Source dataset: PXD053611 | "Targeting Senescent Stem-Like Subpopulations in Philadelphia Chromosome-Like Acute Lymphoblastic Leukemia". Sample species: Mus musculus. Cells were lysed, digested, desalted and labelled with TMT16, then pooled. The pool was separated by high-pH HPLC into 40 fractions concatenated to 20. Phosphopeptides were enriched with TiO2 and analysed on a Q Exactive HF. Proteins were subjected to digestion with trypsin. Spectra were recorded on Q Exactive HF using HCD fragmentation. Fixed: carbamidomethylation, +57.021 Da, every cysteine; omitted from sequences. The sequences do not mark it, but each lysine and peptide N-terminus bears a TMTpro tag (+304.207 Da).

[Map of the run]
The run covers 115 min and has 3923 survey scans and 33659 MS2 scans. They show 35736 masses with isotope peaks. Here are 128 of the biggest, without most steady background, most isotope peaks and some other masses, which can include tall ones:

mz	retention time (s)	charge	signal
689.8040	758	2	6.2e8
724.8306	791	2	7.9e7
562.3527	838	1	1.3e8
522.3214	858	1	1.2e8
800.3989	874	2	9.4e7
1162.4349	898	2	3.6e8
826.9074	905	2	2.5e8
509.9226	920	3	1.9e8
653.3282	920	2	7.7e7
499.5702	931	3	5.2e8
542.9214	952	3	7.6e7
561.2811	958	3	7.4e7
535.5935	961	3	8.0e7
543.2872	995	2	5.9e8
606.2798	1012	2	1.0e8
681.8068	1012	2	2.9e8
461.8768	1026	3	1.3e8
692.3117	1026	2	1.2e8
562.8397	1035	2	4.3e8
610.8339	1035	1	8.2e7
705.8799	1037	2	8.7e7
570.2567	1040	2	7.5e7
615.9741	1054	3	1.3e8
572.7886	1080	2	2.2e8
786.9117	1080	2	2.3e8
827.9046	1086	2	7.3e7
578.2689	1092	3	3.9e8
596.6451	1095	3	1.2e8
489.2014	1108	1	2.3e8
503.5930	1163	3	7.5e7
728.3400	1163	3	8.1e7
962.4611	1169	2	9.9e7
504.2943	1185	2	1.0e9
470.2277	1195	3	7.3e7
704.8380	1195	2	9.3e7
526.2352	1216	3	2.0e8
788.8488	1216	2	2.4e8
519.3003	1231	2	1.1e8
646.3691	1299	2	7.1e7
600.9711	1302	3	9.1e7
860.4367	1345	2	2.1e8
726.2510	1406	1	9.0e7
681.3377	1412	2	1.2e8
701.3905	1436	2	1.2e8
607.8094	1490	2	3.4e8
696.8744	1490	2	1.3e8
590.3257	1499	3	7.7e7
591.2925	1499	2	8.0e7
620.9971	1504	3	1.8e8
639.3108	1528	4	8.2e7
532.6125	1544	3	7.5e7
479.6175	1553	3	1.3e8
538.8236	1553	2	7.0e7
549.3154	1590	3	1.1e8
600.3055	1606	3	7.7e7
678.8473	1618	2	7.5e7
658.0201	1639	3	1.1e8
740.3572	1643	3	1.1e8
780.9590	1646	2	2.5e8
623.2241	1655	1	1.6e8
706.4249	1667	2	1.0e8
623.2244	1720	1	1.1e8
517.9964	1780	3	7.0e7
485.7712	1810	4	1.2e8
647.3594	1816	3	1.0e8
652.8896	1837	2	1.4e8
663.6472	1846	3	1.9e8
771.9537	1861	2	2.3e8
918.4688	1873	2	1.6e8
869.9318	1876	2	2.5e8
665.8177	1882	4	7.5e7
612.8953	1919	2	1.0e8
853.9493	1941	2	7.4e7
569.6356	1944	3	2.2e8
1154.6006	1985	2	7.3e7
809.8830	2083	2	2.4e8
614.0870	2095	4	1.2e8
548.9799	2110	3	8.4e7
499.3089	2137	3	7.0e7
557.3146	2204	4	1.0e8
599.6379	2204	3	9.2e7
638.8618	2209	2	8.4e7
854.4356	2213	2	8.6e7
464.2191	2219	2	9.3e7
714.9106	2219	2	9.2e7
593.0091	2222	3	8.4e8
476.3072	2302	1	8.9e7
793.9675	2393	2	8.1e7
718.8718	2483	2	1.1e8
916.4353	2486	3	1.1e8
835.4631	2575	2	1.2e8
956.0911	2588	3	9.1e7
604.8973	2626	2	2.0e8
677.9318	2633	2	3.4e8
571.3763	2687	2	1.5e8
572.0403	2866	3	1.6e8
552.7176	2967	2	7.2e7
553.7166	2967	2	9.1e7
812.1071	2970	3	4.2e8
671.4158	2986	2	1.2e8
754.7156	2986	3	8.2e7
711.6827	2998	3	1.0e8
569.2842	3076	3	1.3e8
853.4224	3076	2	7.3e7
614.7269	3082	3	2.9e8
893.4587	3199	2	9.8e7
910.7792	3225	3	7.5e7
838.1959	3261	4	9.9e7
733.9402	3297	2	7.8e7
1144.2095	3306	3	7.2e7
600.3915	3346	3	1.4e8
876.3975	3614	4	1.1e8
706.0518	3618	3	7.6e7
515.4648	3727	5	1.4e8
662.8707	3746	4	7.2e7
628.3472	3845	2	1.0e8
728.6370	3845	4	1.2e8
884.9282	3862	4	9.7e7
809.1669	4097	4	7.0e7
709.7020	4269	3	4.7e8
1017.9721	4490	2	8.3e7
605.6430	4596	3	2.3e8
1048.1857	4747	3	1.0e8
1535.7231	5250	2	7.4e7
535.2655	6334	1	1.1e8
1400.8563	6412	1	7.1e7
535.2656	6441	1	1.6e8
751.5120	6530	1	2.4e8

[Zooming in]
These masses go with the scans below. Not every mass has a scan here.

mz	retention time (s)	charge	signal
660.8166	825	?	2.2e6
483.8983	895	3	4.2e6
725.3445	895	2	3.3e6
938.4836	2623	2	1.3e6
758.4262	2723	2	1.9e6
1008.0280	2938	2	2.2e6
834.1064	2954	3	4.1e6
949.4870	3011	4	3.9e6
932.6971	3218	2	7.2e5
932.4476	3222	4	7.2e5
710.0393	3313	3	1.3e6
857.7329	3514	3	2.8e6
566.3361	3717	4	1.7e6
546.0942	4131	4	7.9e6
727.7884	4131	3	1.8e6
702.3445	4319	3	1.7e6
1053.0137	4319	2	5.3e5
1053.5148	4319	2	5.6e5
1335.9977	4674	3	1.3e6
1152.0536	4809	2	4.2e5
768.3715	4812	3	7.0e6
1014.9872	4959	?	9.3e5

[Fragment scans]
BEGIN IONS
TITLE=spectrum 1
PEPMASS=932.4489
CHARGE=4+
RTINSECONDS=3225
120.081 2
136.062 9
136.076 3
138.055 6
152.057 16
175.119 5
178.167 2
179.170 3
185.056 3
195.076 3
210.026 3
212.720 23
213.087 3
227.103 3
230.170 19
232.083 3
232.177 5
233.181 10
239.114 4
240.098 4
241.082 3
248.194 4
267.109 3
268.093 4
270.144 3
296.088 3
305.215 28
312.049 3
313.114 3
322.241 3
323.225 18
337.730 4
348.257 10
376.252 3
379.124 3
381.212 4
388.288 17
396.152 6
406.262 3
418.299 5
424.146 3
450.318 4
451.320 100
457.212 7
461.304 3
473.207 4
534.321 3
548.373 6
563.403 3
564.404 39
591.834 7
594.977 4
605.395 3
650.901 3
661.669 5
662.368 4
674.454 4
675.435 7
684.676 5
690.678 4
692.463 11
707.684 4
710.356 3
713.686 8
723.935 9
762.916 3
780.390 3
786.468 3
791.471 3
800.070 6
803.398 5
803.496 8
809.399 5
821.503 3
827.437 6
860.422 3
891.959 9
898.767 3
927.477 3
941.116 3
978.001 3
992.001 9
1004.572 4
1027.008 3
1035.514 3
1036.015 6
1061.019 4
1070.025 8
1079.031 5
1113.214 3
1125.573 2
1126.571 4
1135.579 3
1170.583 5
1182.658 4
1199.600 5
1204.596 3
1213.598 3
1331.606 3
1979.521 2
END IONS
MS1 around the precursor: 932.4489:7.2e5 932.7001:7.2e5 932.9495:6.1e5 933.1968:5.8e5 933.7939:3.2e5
Peptide: SKNEDRGEEEAESS[Phospho]ISSTS[Phospho]NEQLK
P(correct): 0.35
Other possibilities: SKNEDRGEEEAESSISS[Phospho]TS[Phospho]NEQLK (confidence 0.20); SKNEDRGEEEAESSIS[Phospho]STS[Phospho]NEQLK (confidence 0.15); SKNEDRGEEEAESSISST[Phospho]S[Phospho]NEQLK (confidence 0.05)
Peaks accounted for under the best match:
y1 451.320
y2 564.404
intact tag 305.215
y3 692.463
b10++ 891.959
b12++ 992.001
y4-H2O 803.496
b14-H3PO4++ 1070.025
y3-NH3 675.435
b5++ 591.834
b13++ isotope 1036.015
b9++ 827.437
b12+++ 661.669
y6-H3PO4 1004.572
b15-H3PO4++ 1126.571
y3-H2O 674.454
b5 1182.658
b13+++ 690.678
b10+++ 594.977
b8++ 762.916
b13++ 1035.514
y11-H3PO4++ 780.390
b11++ 927.477
y4 821.503
b4++ 534.321
b13-NH3++ 1027.008
b17-H3PO4++ 1213.598

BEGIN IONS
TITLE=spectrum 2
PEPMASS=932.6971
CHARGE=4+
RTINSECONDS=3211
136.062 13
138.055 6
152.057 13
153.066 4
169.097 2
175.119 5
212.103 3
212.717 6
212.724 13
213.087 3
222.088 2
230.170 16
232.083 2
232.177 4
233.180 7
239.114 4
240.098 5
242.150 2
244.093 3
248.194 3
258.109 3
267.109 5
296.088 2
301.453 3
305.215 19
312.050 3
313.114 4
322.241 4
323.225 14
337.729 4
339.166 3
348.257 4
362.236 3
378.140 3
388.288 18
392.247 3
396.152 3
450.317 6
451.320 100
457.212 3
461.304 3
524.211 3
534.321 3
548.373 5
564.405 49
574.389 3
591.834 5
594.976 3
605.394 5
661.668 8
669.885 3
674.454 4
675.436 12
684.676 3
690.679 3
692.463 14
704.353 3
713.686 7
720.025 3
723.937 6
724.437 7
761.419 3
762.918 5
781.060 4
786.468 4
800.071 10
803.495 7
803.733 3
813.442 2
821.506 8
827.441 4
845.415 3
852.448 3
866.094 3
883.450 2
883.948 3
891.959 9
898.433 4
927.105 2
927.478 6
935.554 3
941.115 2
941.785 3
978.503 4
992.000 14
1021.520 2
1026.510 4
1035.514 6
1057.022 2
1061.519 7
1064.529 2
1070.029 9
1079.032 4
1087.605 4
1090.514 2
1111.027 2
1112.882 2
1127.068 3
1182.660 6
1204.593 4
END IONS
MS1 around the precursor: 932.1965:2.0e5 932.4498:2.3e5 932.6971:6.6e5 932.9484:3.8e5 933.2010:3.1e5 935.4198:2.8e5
Peptide: SKNEDRGEEEAESSIS[Phospho]S[Phospho]TSNEQLK with an M+1 precursor
P(correct): 0.10
Other possibilities: SKNEDRGEEEAESSIS[Phospho]STS[Phospho]NEQLK with an M+1 precursor (confidence 0.10); SKNEDRGEEEAESSISS[Phospho]TS[Phospho]NEQLK with an M+1 precursor (confidence 0.10); SKNEDRGEEEAESS[Phospho]ISS[Phospho]TSNEQLK with an M+1 precursor (confidence 0.10)
Peaks accounted for under the best match:
y1 451.320
y2 564.405
intact tag 305.215
y3 692.463
b12++ 992.000
y3-NH3 675.436
b14-H2O++ 1070.029
b10++ 891.959
y4 821.506
b12+++ 661.668
y4-H2O 803.495
b11++ 927.478
b5 1182.660
b13++ 1035.514
b8++ 762.918
EQ-H2O internal 240.098
b5++ 591.834
b13-H2O++ 1026.510
b14++ 1079.032
y3-H2O 674.454
b9++ 827.441
b10+++ 594.976
b13+++ 690.679
b1 392.247
b10-NH3++ isotope 883.948
b15-NH3++ 1127.068
EQ internal 258.109
b4++ 534.321
y5 935.554
b6++ 669.885
NE internal 244.093
QL internal 242.150
b10-NH3++ 883.450

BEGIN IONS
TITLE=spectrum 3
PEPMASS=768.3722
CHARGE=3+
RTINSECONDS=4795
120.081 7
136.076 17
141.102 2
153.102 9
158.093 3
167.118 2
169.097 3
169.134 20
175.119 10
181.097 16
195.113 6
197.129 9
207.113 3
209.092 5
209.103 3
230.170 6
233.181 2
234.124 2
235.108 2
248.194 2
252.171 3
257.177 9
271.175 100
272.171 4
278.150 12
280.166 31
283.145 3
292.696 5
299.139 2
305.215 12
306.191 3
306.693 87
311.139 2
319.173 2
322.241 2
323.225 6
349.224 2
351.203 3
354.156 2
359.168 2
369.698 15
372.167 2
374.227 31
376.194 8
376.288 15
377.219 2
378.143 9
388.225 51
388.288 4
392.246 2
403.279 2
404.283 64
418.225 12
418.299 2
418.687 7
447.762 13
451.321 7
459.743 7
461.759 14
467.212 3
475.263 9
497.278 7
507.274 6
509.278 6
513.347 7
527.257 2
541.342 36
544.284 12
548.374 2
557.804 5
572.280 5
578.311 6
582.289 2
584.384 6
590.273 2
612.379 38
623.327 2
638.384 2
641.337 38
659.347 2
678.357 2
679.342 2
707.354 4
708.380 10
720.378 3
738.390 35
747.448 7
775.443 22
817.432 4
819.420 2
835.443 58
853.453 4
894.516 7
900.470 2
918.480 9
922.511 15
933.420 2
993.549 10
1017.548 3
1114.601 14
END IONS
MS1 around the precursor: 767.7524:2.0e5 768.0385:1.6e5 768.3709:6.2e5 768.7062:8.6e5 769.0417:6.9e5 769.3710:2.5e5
Peptide: VHAYFAPVT[Phospho]PPPS[Phospho]VGGSR
P(correct): 0.99
Other possibilities: -
Peaks accounted for:
b2++ 271.175
b3++ 306.693
b1 404.283
y9-H3PO4 835.443
b4++ 388.225
b3 612.379
y7-H3PO4 641.337
b2 541.342
y8-H3PO4 738.390
b4 775.443
PV-CO internal 169.134
immonium Y 136.076
y8-H3PO4++ 369.698
b5 922.511
a1 376.288
b5++ 461.759
intact tag 305.215
y9-H3PO4++ 418.225
y6-H3PO4 544.284
b6 993.549
y1 175.119
PVT[Phospho] internal 378.143
PV internal 197.129
y5 475.263
y4 376.194
b6++ 497.278
a5 894.516
a4 747.448
immonium F 120.081
y8++ 418.687
a2 513.347
a3 584.384
PP internal 195.113
YF-CO internal 283.145
HA internal 209.103
AP internal 169.097
AY-CO internal 207.113
y1-NH3 158.093
y9++ 467.212
AP-CO internal 141.102
y9 933.420
AY internal 235.108
YF internal 311.139
PP-CO internal 167.118
HAY internal 372.167
y4-NH3 359.168
y3 319.173

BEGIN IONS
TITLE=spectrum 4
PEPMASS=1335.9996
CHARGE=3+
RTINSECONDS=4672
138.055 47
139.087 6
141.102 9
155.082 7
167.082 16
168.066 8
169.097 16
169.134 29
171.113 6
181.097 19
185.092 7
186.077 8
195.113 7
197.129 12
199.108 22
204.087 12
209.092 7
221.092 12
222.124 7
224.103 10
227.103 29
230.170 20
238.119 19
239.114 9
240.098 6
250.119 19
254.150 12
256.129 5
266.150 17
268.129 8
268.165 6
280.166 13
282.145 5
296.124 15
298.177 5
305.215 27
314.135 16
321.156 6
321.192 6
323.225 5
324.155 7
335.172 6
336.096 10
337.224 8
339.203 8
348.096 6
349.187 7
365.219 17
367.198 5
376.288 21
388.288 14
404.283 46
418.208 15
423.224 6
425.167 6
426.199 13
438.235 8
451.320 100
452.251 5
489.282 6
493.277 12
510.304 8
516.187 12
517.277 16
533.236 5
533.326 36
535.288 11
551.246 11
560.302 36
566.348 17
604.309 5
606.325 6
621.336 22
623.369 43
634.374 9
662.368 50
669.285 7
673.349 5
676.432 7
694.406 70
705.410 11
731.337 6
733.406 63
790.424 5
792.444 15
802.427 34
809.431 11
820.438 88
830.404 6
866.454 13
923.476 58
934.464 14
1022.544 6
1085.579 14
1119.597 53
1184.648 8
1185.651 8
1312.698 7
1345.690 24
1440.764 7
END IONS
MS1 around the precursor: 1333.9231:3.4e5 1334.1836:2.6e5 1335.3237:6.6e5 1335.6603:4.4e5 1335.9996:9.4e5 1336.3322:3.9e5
Peptide: VEEASPPAVQQPTDPAS[Phospho]PTVATTPEPVGGDAGDK with an M+2 precursor
P(correct): 0.45
Other possibilities: VEEASPPAVQQPTDPASPTVATT[Phospho]PEPVGGDAGDK with an M+2 precursor (confidence 0.30); VEEASPPAVQQPT[Phospho]DPASPTVATTPEPVGGDAGDK with an M+2 precursor (confidence 0.10); VEEASPPAVQQPTDPASPT[Phospho]VATTPEPVGGDAGDK with an M+2 precursor (confidence 0.05)
Peaks accounted for under the best match:
y1 451.320
b5 820.438
y4 694.406
b4 733.406
y7 923.476
y9 1119.597
b3 662.368
b1 404.283
y3 623.369
b2 533.326
y9++ 560.302
b5-H2O 802.427
PE internal 227.103
PV-CO internal 169.134
intact tag 305.215
y11 1345.690
PPAVQQ internal 621.336
PT internal 199.108
a1 376.288
PT-H2O internal 181.097
ASP-H2O internal 238.119
PPAV internal 365.219
PPA internal 266.150
y2 566.348
SP-H2O internal 167.082
PA internal 169.097
PTD internal 314.135
PTD-H2O internal 296.124
a5 792.444
b8 1085.579
y6 866.454
PTV-H2O internal 280.166
PVGGD internal 426.199
PPAVQ internal 493.277
PVG internal 254.150
PV internal 197.129
a4 705.410
y5 809.431
PAS[Phospho] internal 336.096
PA-CO internal 141.102
a3 634.374
b9 isotope 1185.651
b9 1184.648
PE-H2O internal 209.092
SP internal 185.092
PP internal 195.113
PEP internal 324.155
b11 1440.764
b10 1312.698
AV internal 171.113
y8 1022.544
PAV internal 268.165
PEPV internal 423.224
PTV internal 298.177
SPP internal 282.145
ASP internal 256.129
y11++ 673.349

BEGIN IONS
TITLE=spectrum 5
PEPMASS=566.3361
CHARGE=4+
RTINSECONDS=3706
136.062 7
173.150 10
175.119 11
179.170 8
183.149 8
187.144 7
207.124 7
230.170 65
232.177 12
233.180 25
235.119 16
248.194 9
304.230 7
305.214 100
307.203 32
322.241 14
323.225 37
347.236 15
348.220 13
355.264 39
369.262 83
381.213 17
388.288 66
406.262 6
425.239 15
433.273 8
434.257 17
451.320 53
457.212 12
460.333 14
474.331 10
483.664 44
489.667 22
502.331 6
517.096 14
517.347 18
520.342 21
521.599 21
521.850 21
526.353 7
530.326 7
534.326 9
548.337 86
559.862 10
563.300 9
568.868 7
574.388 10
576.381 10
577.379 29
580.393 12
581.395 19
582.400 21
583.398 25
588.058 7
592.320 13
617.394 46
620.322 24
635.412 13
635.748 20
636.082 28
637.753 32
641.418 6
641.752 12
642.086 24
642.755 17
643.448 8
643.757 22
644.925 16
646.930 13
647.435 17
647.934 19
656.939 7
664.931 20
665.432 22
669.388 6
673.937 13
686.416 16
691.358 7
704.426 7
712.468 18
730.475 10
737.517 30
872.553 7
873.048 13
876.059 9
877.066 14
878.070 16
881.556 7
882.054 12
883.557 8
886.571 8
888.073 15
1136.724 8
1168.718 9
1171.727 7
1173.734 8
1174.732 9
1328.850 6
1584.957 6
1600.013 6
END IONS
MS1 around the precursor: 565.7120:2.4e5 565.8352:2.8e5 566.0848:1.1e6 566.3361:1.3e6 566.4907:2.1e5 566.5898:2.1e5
Peptide: KPIKS[Phospho]PS[Phospho]K with an M+1 precursor
P(correct): 0.60
Other possibilities: -
Peaks accounted for:
intact tag 305.214
b1++ 369.262
y1 451.320
y3-H3PO4 617.394
b1 737.517
y2-H3PO4 520.342
b3++ 474.331

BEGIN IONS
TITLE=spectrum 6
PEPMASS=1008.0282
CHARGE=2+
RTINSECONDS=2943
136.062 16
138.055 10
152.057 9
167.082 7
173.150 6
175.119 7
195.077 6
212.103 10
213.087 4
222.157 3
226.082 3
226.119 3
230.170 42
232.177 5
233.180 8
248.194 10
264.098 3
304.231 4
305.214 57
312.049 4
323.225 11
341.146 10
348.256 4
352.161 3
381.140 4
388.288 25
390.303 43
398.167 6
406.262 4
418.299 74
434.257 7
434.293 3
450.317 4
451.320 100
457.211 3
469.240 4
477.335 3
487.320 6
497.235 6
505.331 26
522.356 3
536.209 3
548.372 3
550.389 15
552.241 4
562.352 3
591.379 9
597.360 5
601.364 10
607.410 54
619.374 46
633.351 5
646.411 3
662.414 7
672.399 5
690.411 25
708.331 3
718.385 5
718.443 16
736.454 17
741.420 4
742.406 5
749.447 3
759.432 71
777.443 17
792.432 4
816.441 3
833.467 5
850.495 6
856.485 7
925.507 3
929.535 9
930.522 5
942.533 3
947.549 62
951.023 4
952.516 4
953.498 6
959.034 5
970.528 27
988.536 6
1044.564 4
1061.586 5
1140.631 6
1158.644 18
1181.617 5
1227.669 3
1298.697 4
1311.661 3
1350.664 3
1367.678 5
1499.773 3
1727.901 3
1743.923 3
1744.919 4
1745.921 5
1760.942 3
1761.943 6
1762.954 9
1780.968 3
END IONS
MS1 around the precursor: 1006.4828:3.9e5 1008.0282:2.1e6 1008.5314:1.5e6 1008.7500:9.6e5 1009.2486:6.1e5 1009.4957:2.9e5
Peptide: LSNAS[Phospho]PNPNEGVK
P(correct): 0.99
Other possibilities: -
Peaks accounted for:
y1 451.320
b1 418.299
b5-H3PO4 759.432
y6 947.549
intact tag 305.214
y3 607.410
b3 619.374
a1 390.303
b7-H3PO4 970.528
b2 505.331
b4 690.411
y8 1158.644
y4 736.454
y4-H2O 718.443
y2 550.389
PN internal 212.103
PNE internal 341.146
b3-H2O 601.364
a3 591.379
y6-H2O 929.535
b6-H3PO4 856.485
a4 662.414
PNEG internal 398.167
b2-H2O 487.320
y5 850.495
PNEGV internal 497.235
y8-H2O 1140.631
y6-NH3 930.522
precursor-H3PO4++ 959.034
y5-NH3 833.467
b4-H2O 672.399
b11-H3PO4 1367.678
y7 1061.586
b9-H3PO4 1181.617
y10-H3PO4 1298.697
PNPNE internal 552.241
y7-NH3 1044.564
y1-NH3 434.293
y12-H3PO4 1499.773
a2 477.335
y9-H3PO4 1227.669

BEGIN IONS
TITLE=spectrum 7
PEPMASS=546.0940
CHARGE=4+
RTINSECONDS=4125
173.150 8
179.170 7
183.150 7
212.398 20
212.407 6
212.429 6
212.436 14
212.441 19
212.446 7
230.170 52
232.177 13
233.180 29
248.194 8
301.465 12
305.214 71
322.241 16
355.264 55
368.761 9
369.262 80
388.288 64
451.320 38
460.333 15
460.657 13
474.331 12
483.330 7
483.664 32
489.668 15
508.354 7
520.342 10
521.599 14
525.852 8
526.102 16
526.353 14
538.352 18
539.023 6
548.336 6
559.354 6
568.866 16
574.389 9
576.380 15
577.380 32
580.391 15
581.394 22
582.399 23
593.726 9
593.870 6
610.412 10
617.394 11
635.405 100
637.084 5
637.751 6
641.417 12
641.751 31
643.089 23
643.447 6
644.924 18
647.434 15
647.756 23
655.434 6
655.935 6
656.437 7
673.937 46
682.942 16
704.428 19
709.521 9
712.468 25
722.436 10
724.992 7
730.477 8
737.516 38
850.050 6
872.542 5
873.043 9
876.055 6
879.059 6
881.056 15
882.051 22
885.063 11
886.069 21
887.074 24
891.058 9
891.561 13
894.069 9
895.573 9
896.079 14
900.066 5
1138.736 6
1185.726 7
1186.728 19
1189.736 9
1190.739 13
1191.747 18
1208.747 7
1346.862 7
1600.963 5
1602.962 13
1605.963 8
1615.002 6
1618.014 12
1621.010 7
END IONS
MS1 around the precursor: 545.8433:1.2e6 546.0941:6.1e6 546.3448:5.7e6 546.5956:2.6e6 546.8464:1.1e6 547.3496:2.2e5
Peptide: KPIKS[Phospho]PSK
P(correct): 0.99
Other possibilities: -
Peaks accounted for:
y3 635.405
b1++ 369.262
intact tag 305.214
y7-H3PO4++ 673.937
y1 451.320
b1 737.516
y4-H3PO4 704.428
y2 538.352
y5-H3PO4++ 568.866
precursor-H3PO4++++ 521.599
b4+++ 460.657
b3++ 474.331
y3-H2O 617.394
y2-H2O 520.342
a1 709.521
y7-H3PO4 1346.862
b5-H3PO4++ 724.992
PIK internal 643.447

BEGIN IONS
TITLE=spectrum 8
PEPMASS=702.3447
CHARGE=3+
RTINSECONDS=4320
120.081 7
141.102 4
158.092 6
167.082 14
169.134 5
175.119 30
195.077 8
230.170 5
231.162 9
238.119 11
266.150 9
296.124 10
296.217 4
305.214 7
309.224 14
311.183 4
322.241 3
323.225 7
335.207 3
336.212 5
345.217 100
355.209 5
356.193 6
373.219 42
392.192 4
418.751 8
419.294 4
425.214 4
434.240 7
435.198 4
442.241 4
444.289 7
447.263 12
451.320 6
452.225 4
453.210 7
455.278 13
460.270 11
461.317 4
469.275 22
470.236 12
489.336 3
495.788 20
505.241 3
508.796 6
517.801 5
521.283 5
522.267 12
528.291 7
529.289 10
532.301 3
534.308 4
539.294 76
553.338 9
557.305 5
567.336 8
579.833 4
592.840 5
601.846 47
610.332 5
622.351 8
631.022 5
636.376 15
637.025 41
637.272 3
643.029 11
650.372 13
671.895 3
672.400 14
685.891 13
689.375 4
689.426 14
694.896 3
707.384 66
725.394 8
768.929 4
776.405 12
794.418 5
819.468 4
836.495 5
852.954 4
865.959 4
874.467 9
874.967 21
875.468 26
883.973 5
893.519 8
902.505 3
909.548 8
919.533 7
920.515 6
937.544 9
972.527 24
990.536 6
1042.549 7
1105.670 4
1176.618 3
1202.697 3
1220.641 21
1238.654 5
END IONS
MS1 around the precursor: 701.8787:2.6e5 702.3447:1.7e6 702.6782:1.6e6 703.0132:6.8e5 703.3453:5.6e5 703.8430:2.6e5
Peptide: RIDFTPVS[Phospho]PAPS[Phospho]PTR
P(correct): 0.98
Other possibilities: -
Peaks accounted for:
b3++ 345.217
y5-H3PO4 539.294
y7-H3PO4 707.384
b8-H3PO4++ 601.846
y3 373.219
y1 175.119
b5++ 469.275
b3 689.426
b3-NH3 672.400
b9-H3PO4++ 650.372
b10-H3PO4++ 685.891
b5-H2O++ 460.270
b1++ 231.162
PAP internal 266.150
b5 937.544
b4++ 418.751
b7++ 567.336
a5 909.548
b5-H2O 919.533
immonium F 120.081
intact tag 305.214
y1-NH3 158.092
b6-H2O++ 508.796
b5-NH3 920.515
y3-NH3 356.193
y6-H3PO4 610.332
b4 836.495
y3-H2O 355.209
b3-H2O++ 336.212
b6++ 517.801
b4-NH3 819.468
y4-H3PO4 442.241
b1 461.317
y5 637.272

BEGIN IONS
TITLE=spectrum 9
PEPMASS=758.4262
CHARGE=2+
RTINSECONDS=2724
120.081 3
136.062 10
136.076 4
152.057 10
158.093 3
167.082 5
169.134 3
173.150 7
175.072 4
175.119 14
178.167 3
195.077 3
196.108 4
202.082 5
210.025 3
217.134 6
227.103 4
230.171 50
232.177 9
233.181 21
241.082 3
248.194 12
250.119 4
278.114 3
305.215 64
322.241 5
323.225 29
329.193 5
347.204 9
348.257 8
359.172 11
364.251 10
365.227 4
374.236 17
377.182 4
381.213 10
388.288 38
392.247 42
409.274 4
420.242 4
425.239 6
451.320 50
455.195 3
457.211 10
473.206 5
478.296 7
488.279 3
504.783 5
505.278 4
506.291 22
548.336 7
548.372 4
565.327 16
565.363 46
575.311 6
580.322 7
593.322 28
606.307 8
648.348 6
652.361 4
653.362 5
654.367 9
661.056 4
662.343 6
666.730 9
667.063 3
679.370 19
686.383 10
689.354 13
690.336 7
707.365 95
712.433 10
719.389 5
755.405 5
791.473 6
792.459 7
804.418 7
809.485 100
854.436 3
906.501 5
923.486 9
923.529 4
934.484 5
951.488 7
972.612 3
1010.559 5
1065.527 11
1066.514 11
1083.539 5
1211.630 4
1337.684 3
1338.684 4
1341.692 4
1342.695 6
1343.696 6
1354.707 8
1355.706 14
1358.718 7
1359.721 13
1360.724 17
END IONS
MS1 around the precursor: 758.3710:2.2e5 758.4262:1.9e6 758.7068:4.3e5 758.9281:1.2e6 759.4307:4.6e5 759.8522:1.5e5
Peptide: SNSNPFNK
P(correct): 0.99
Other possibilities: -
Peaks accounted for:
y4 809.485
b4 707.365
intact tag 305.215
y1 451.320
y2 565.363
b1 392.247
b3 593.322
b2 506.291
a4 679.370
a3 565.327
b4-H2O 689.354
b7 1065.527
NPF internal 359.172
a1 364.251
y3 712.433
a6 923.486
y2-NH3 548.336
y4-NH3 792.459
b4-NH3 690.336
b5 804.418
a2 478.296
b6 951.488
y4-H2O 791.473
b3-H2O 575.311
NS internal 202.082
y6 1010.559
y5-NH3 906.501
y5 923.529
immonium F 120.081
b2-H2O 488.279

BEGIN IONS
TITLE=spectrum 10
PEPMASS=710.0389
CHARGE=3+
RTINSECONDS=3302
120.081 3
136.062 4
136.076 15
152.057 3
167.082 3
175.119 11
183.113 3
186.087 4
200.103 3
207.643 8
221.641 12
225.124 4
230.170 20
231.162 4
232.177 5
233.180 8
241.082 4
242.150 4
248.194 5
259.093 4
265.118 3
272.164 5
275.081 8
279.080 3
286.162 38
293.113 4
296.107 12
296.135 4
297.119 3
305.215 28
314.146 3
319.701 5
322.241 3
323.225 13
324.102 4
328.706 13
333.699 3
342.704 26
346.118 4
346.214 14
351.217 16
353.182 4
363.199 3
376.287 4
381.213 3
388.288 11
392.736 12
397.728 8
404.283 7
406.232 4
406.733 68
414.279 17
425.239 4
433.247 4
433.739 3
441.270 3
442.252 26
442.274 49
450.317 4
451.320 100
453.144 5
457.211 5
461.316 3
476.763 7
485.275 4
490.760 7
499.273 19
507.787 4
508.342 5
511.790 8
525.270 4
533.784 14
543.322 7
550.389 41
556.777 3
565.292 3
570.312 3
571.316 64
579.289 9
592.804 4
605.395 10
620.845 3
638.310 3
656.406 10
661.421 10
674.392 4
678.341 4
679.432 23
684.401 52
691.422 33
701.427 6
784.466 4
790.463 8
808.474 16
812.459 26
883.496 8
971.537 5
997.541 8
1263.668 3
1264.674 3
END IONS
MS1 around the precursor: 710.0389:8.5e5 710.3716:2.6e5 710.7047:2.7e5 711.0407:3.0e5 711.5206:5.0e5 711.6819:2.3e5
Peptide: HELQANCYEEVK
P(correct): 0.99
Other possibilities: -
Peaks accounted for:
y1 451.320
b4++ 406.733
b2 571.316
b3 684.401
b1 442.274
y2 550.389
b2++ 286.162
intact tag 305.215
b5++ 442.252
b4 812.459
b3++ 342.704
y3 679.432
b6++ 499.273
a1 414.279
y4 808.474
immonium Y 136.076
b1++ 221.641
CY-CO internal 296.107
y3-H2O 661.421
a3 656.406
b7++ 579.289
y4-H2O 790.463
b5 883.496
b6 997.541
b4-H2O++ 397.728
NC internal 275.081
a2 543.322
b6-NH3++ 490.760
CYE internal 453.144
y5 971.537
LQ internal 242.150
AN internal 186.087
EE-H2O internal 241.082
CY internal 324.102
b5-H2O++ 433.247
a4 784.466
ANC internal 346.118
EE internal 259.093
YE internal 293.113
b3-H2O++ 333.699
YE-CO internal 265.118
QAN internal 314.146
b5-NH3++ 433.739
QA internal 200.103

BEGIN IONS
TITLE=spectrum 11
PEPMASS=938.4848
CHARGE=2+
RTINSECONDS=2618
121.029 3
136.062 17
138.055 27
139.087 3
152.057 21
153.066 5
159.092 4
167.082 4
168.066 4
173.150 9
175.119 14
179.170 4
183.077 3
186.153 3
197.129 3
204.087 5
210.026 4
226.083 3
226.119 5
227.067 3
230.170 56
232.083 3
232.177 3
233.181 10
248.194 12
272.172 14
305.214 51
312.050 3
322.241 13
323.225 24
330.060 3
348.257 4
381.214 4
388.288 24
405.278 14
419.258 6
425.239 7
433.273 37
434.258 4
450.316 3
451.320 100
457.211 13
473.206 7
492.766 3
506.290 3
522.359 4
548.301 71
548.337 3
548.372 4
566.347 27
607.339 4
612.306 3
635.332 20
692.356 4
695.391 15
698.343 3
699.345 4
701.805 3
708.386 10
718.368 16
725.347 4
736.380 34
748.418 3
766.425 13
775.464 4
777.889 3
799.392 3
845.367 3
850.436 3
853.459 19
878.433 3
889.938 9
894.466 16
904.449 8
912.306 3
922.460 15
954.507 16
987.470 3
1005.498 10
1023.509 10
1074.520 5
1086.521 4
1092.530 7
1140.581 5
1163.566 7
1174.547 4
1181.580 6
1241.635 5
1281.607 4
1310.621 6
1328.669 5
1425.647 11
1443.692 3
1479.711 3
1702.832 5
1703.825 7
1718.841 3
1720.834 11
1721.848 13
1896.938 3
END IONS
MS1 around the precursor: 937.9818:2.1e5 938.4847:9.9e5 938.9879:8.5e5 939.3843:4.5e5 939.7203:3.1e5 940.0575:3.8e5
Peptide: QDSTWTSAEDK
P(correct): 0.99
Other possibilities: -
Peaks accounted for:
y1 451.320
b2 548.301
intact tag 305.214
b1 433.273
b4 736.380
y2 566.347
b3 635.332
y5 853.459
b4-H2O 718.368
a5 894.466
y6 954.507
y3 695.391
b5 922.460
a1 405.278
y4 766.425
b10 1425.647
b6 1023.509
a4 708.386
b6-H2O 1005.498
b5-H2O 904.449
b8-H2O 1163.566
b7-H2O 1092.530
b8 1181.580
b9 1310.621
y8 1241.635
y9 1328.669
y7 1140.581
immonium W 159.092
a3 607.339
y2-H2O 548.337
y4-H2O 748.418
y10 1443.692

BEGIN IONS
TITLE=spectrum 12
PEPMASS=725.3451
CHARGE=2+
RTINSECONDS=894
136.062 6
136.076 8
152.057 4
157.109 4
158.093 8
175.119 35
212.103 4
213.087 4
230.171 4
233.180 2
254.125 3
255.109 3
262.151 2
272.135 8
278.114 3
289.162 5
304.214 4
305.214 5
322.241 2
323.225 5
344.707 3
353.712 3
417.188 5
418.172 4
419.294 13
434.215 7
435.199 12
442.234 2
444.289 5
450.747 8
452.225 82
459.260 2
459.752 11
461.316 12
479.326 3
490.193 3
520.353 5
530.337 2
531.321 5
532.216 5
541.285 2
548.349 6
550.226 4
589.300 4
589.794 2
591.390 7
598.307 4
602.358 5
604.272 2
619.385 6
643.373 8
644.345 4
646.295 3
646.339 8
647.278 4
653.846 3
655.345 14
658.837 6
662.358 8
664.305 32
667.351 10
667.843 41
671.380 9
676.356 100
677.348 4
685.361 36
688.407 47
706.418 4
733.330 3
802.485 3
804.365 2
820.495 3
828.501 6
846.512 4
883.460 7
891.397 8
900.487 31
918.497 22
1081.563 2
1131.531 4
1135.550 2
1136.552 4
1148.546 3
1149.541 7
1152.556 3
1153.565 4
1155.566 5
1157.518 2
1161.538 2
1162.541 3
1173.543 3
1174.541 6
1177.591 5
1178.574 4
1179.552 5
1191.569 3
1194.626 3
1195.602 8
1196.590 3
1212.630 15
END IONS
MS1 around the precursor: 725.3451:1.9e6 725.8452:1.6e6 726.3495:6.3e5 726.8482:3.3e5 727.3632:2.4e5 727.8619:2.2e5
Peptide: RSAS[Phospho]PDYNR
P(correct): 0.99
Other possibilities: -
Peaks accounted for:
precursor-H3PO4++ 676.356
y3 452.225
b4-H3PO4 688.407
y1 175.119
y5 664.305
b6-H3PO4 900.487
b1 461.316
y3-NH3 435.199
y8-H3PO4 891.397
b6-H3PO4++ 450.747
y1-NH3 158.093
y2-NH3 272.135
immonium Y 136.076
y3-H2O 434.215
a3 591.390
b3 619.385
b2 548.349
b3-NH3 602.358
y2 289.162
intact tag 305.214
b2-NH3 531.321
a2 520.353
b8-H3PO4 1177.591
b8-H3PO4++ 589.300
y5-NH3 647.278
y1-H2O 157.109
PD internal 213.087
y4-NH3 550.226
y5-H2O 646.295
y6-H3PO4 733.330
b4-H3PO4++ 344.707
PDYN internal 490.193
b7 isotope 1162.541
YN internal 278.114
b2-H2O 530.337
y7-H3PO4 804.365
b7 1161.538

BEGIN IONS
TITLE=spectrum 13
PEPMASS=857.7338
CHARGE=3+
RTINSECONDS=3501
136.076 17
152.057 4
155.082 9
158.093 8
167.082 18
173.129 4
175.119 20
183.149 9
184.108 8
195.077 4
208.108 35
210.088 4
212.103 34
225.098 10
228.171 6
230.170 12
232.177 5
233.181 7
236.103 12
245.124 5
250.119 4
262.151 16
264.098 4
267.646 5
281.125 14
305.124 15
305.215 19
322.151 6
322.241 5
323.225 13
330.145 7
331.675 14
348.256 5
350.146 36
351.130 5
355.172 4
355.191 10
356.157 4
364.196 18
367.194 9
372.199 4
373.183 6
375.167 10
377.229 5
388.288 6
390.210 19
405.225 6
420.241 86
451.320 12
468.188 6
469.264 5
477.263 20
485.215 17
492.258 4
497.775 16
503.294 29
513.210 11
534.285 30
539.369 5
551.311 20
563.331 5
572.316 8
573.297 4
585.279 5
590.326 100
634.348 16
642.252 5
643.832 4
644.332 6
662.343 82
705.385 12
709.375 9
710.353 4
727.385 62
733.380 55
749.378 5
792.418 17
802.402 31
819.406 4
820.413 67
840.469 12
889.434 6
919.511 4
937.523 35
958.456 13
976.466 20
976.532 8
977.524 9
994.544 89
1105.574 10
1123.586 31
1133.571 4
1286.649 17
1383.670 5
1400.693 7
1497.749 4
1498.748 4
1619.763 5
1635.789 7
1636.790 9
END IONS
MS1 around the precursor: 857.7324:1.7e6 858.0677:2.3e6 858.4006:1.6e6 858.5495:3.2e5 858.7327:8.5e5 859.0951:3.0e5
Peptide: N[Deamidated]GGQAS[Phospho]SSPNYEGPLHSLQSR
P(correct): 0.90
Other possibilities: -
Peaks accounted for:
y5 590.326
y9 994.544
b1 420.241
b4 662.343
y6 727.385
b5 733.380
y8 937.523
PN internal 212.103
b6-H3PO4 802.402
y10 1123.586
b3 534.285
y4 503.294
b2 477.263
y1 175.119
b8-H3PO4 976.466
y3 390.210
intact tag 305.215
y6++ 364.196
y11 1286.649
immonium Y 136.076
a4 634.348
y2 262.151
y9++ 497.775
a5 705.385
y7 840.469
PNY internal 375.167
HS internal 225.098
y10-H2O 1105.574
y6-H2O++ 355.191
y6-H2O 709.375
GP internal 155.082
y9-NH3 977.524
y5-H2O 572.316
y1-NH3 158.093
PN-CO internal 184.108
y9-H2O 976.532
y12 1400.693
b4-H2O 644.332
GPLH internal 405.225
y3-NH3 373.183
b7-H3PO4 889.434
y2-NH3 245.124
y13++ 749.378
y8++ 469.264
y12-NH3 1383.670
y13 isotope 1498.748
y11++ 643.832
y6-NH3 710.353
y5-NH3 573.297
y13 1497.749
y8-H2O 919.511
y3-H2O 372.199

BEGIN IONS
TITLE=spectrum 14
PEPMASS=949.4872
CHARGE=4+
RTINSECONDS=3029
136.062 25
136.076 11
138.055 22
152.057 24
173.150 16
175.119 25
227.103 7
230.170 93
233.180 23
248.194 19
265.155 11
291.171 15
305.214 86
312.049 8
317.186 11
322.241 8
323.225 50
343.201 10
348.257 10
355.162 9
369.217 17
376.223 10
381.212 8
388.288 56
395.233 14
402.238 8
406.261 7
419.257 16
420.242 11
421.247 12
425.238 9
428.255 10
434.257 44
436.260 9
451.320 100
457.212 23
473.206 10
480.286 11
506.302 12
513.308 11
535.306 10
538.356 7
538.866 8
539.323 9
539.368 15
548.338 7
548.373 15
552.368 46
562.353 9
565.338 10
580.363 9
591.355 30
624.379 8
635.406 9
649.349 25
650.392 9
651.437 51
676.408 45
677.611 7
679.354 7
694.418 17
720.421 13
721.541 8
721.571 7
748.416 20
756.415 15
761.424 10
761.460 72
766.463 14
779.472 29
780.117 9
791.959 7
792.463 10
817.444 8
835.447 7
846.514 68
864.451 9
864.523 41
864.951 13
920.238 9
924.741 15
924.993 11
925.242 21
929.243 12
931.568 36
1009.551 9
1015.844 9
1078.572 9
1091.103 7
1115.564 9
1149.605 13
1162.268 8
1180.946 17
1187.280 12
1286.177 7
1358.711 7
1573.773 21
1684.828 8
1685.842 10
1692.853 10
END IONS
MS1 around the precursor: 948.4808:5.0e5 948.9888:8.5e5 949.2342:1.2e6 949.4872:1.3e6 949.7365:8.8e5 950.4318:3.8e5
Peptide: ETNVSKEDTDQEEKAS[Phospho]NEDVTK with an M+2 precursor
P(correct): 0.99
Other possibilities: -
Peaks accounted for:
y1 451.320
intact tag 305.214
y3 651.437
y2 552.368
b1 434.257
b3 649.349
b4 748.416
b8++ 756.415
y4 766.463
a4 720.421
b10++ isotope 864.951
y8-H3PO4 1149.605
b2 535.306
y6 1009.551
y18+++ 1015.844
y7-H3PO4 1078.572
b10++ 864.451
b5-H2O 817.444
a1 406.261
b5 835.447

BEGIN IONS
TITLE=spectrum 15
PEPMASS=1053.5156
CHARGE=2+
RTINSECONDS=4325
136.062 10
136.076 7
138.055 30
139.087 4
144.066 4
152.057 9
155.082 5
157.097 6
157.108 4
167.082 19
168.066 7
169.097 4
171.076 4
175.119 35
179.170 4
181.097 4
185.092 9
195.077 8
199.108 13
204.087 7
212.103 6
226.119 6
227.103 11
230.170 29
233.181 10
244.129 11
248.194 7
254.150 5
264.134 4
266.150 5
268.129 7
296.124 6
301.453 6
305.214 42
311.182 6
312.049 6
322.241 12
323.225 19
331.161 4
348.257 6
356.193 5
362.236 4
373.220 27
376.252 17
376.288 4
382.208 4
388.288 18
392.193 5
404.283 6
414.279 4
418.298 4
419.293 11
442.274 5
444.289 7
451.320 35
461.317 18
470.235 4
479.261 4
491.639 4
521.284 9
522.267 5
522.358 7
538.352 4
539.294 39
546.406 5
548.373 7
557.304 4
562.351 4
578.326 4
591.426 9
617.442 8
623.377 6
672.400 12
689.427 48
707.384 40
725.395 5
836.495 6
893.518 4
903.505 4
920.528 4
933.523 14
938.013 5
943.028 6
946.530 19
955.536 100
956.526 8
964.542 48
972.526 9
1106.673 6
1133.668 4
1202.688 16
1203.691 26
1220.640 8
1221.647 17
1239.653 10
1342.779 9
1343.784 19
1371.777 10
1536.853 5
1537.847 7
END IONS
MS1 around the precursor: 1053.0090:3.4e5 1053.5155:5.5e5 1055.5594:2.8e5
Peptide: RIDFTPVS[Phospho]PAPS[Phospho]PTR with an M+1 precursor
P(correct): 0.60
Other possibilities: -
Peaks accounted for:
b3 689.427
intact tag 305.214
y7-H3PO4 707.384
y5-H3PO4 539.294
y1 175.119
y3 373.220
b8-H3PO4 isotope 1203.691
b1 461.317
b8-H3PO4 1202.688
b3-NH3 672.400
b4 836.495
a2 546.406
PAP internal 266.150
y3-NH3 356.193
b7 1133.668
y1-H2O 157.108

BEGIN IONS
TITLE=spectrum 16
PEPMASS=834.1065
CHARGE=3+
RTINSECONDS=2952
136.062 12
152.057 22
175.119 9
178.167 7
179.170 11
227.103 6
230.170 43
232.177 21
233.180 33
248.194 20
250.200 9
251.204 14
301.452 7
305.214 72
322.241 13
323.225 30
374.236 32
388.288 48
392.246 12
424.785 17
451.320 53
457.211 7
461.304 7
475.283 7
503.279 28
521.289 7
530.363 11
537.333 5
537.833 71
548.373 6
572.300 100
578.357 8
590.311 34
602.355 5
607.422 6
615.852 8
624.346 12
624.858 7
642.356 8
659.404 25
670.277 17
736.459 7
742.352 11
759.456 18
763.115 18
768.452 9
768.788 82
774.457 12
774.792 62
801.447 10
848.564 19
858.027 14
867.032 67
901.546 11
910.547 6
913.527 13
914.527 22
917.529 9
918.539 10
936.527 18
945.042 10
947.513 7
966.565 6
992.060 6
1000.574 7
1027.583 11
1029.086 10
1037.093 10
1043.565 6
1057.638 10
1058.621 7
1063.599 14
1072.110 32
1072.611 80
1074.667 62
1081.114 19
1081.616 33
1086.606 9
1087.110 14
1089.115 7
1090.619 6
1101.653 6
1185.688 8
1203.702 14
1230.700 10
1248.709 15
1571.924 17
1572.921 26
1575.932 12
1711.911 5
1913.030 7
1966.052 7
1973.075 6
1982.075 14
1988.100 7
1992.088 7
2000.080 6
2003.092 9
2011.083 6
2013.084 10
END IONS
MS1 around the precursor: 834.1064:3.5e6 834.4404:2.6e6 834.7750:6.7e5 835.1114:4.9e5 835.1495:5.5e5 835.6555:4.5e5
Peptide: S[Phospho]ES[Phospho]PKEPEQLRK
P(correct): 0.99
Other possibilities: -
Peaks accounted for:
intact tag 305.214
y6++ 537.833
y9++ 867.032
y6 1074.667
y1 451.320
b2-H3PO4 503.279
PKE internal 659.404
y4 848.564
y4++ 424.785
b3-H3PO4 670.277
y7 1203.702
y9-H2O++ 858.027
PEQLR internal 624.346
y10-H3PO4++ 901.546
y6-NH3 1057.638
precursor-H3PO4+++ 801.447
y7-H2O 1185.688
y9+++ 578.357
y11-H2O 2011.083
y2 607.422
y7++ 602.355

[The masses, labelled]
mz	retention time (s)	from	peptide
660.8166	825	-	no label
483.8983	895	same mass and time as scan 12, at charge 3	RSAS[Phospho]PDYNR
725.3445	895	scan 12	RSAS[Phospho]PDYNR
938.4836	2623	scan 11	QDSTWTSAEDK
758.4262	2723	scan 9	SNSNPFNK
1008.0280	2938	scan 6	LSNAS[Phospho]PNPNEGVK
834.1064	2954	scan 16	S[Phospho]ES[Phospho]PKEPEQLRK
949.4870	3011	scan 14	ETNVSKEDTDQEEKAS[Phospho]NEDVTK with an M+2 precursor
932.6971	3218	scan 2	SKNEDRGEEEAESSIS[Phospho]S[Phospho]TSNEQLK with an M+1 precursor (only a guess)
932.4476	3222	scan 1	SKNEDRGEEEAESS[Phospho]ISSTS[Phospho]NEQLK (only a guess)
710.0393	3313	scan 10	HELQANCYEEVK
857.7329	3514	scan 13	N[Deamidated]GGQAS[Phospho]SSPNYEGPLHSLQSR
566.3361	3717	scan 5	KPIKS[Phospho]PS[Phospho]K with an M+1 precursor (uncertain)
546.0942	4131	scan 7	KPIKS[Phospho]PSK
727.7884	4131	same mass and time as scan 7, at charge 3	KPIKS[Phospho]PSK
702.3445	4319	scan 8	RIDFTPVS[Phospho]PAPS[Phospho]PTR
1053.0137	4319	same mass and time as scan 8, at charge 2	RIDFTPVS[Phospho]PAPS[Phospho]PTR
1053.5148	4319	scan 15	RIDFTPVS[Phospho]PAPS[Phospho]PTR with an M+1 precursor (uncertain)
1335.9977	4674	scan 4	VEEASPPAVQQPTDPAS[Phospho]PTVATTPEPVGGDAGDK with an M+2 precursor (site uncertain)
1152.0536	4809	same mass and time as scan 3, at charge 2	VHAYFAPVT[Phospho]PPPS[Phospho]VGGSR
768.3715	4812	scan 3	VHAYFAPVT[Phospho]PPPS[Phospho]VGGSR
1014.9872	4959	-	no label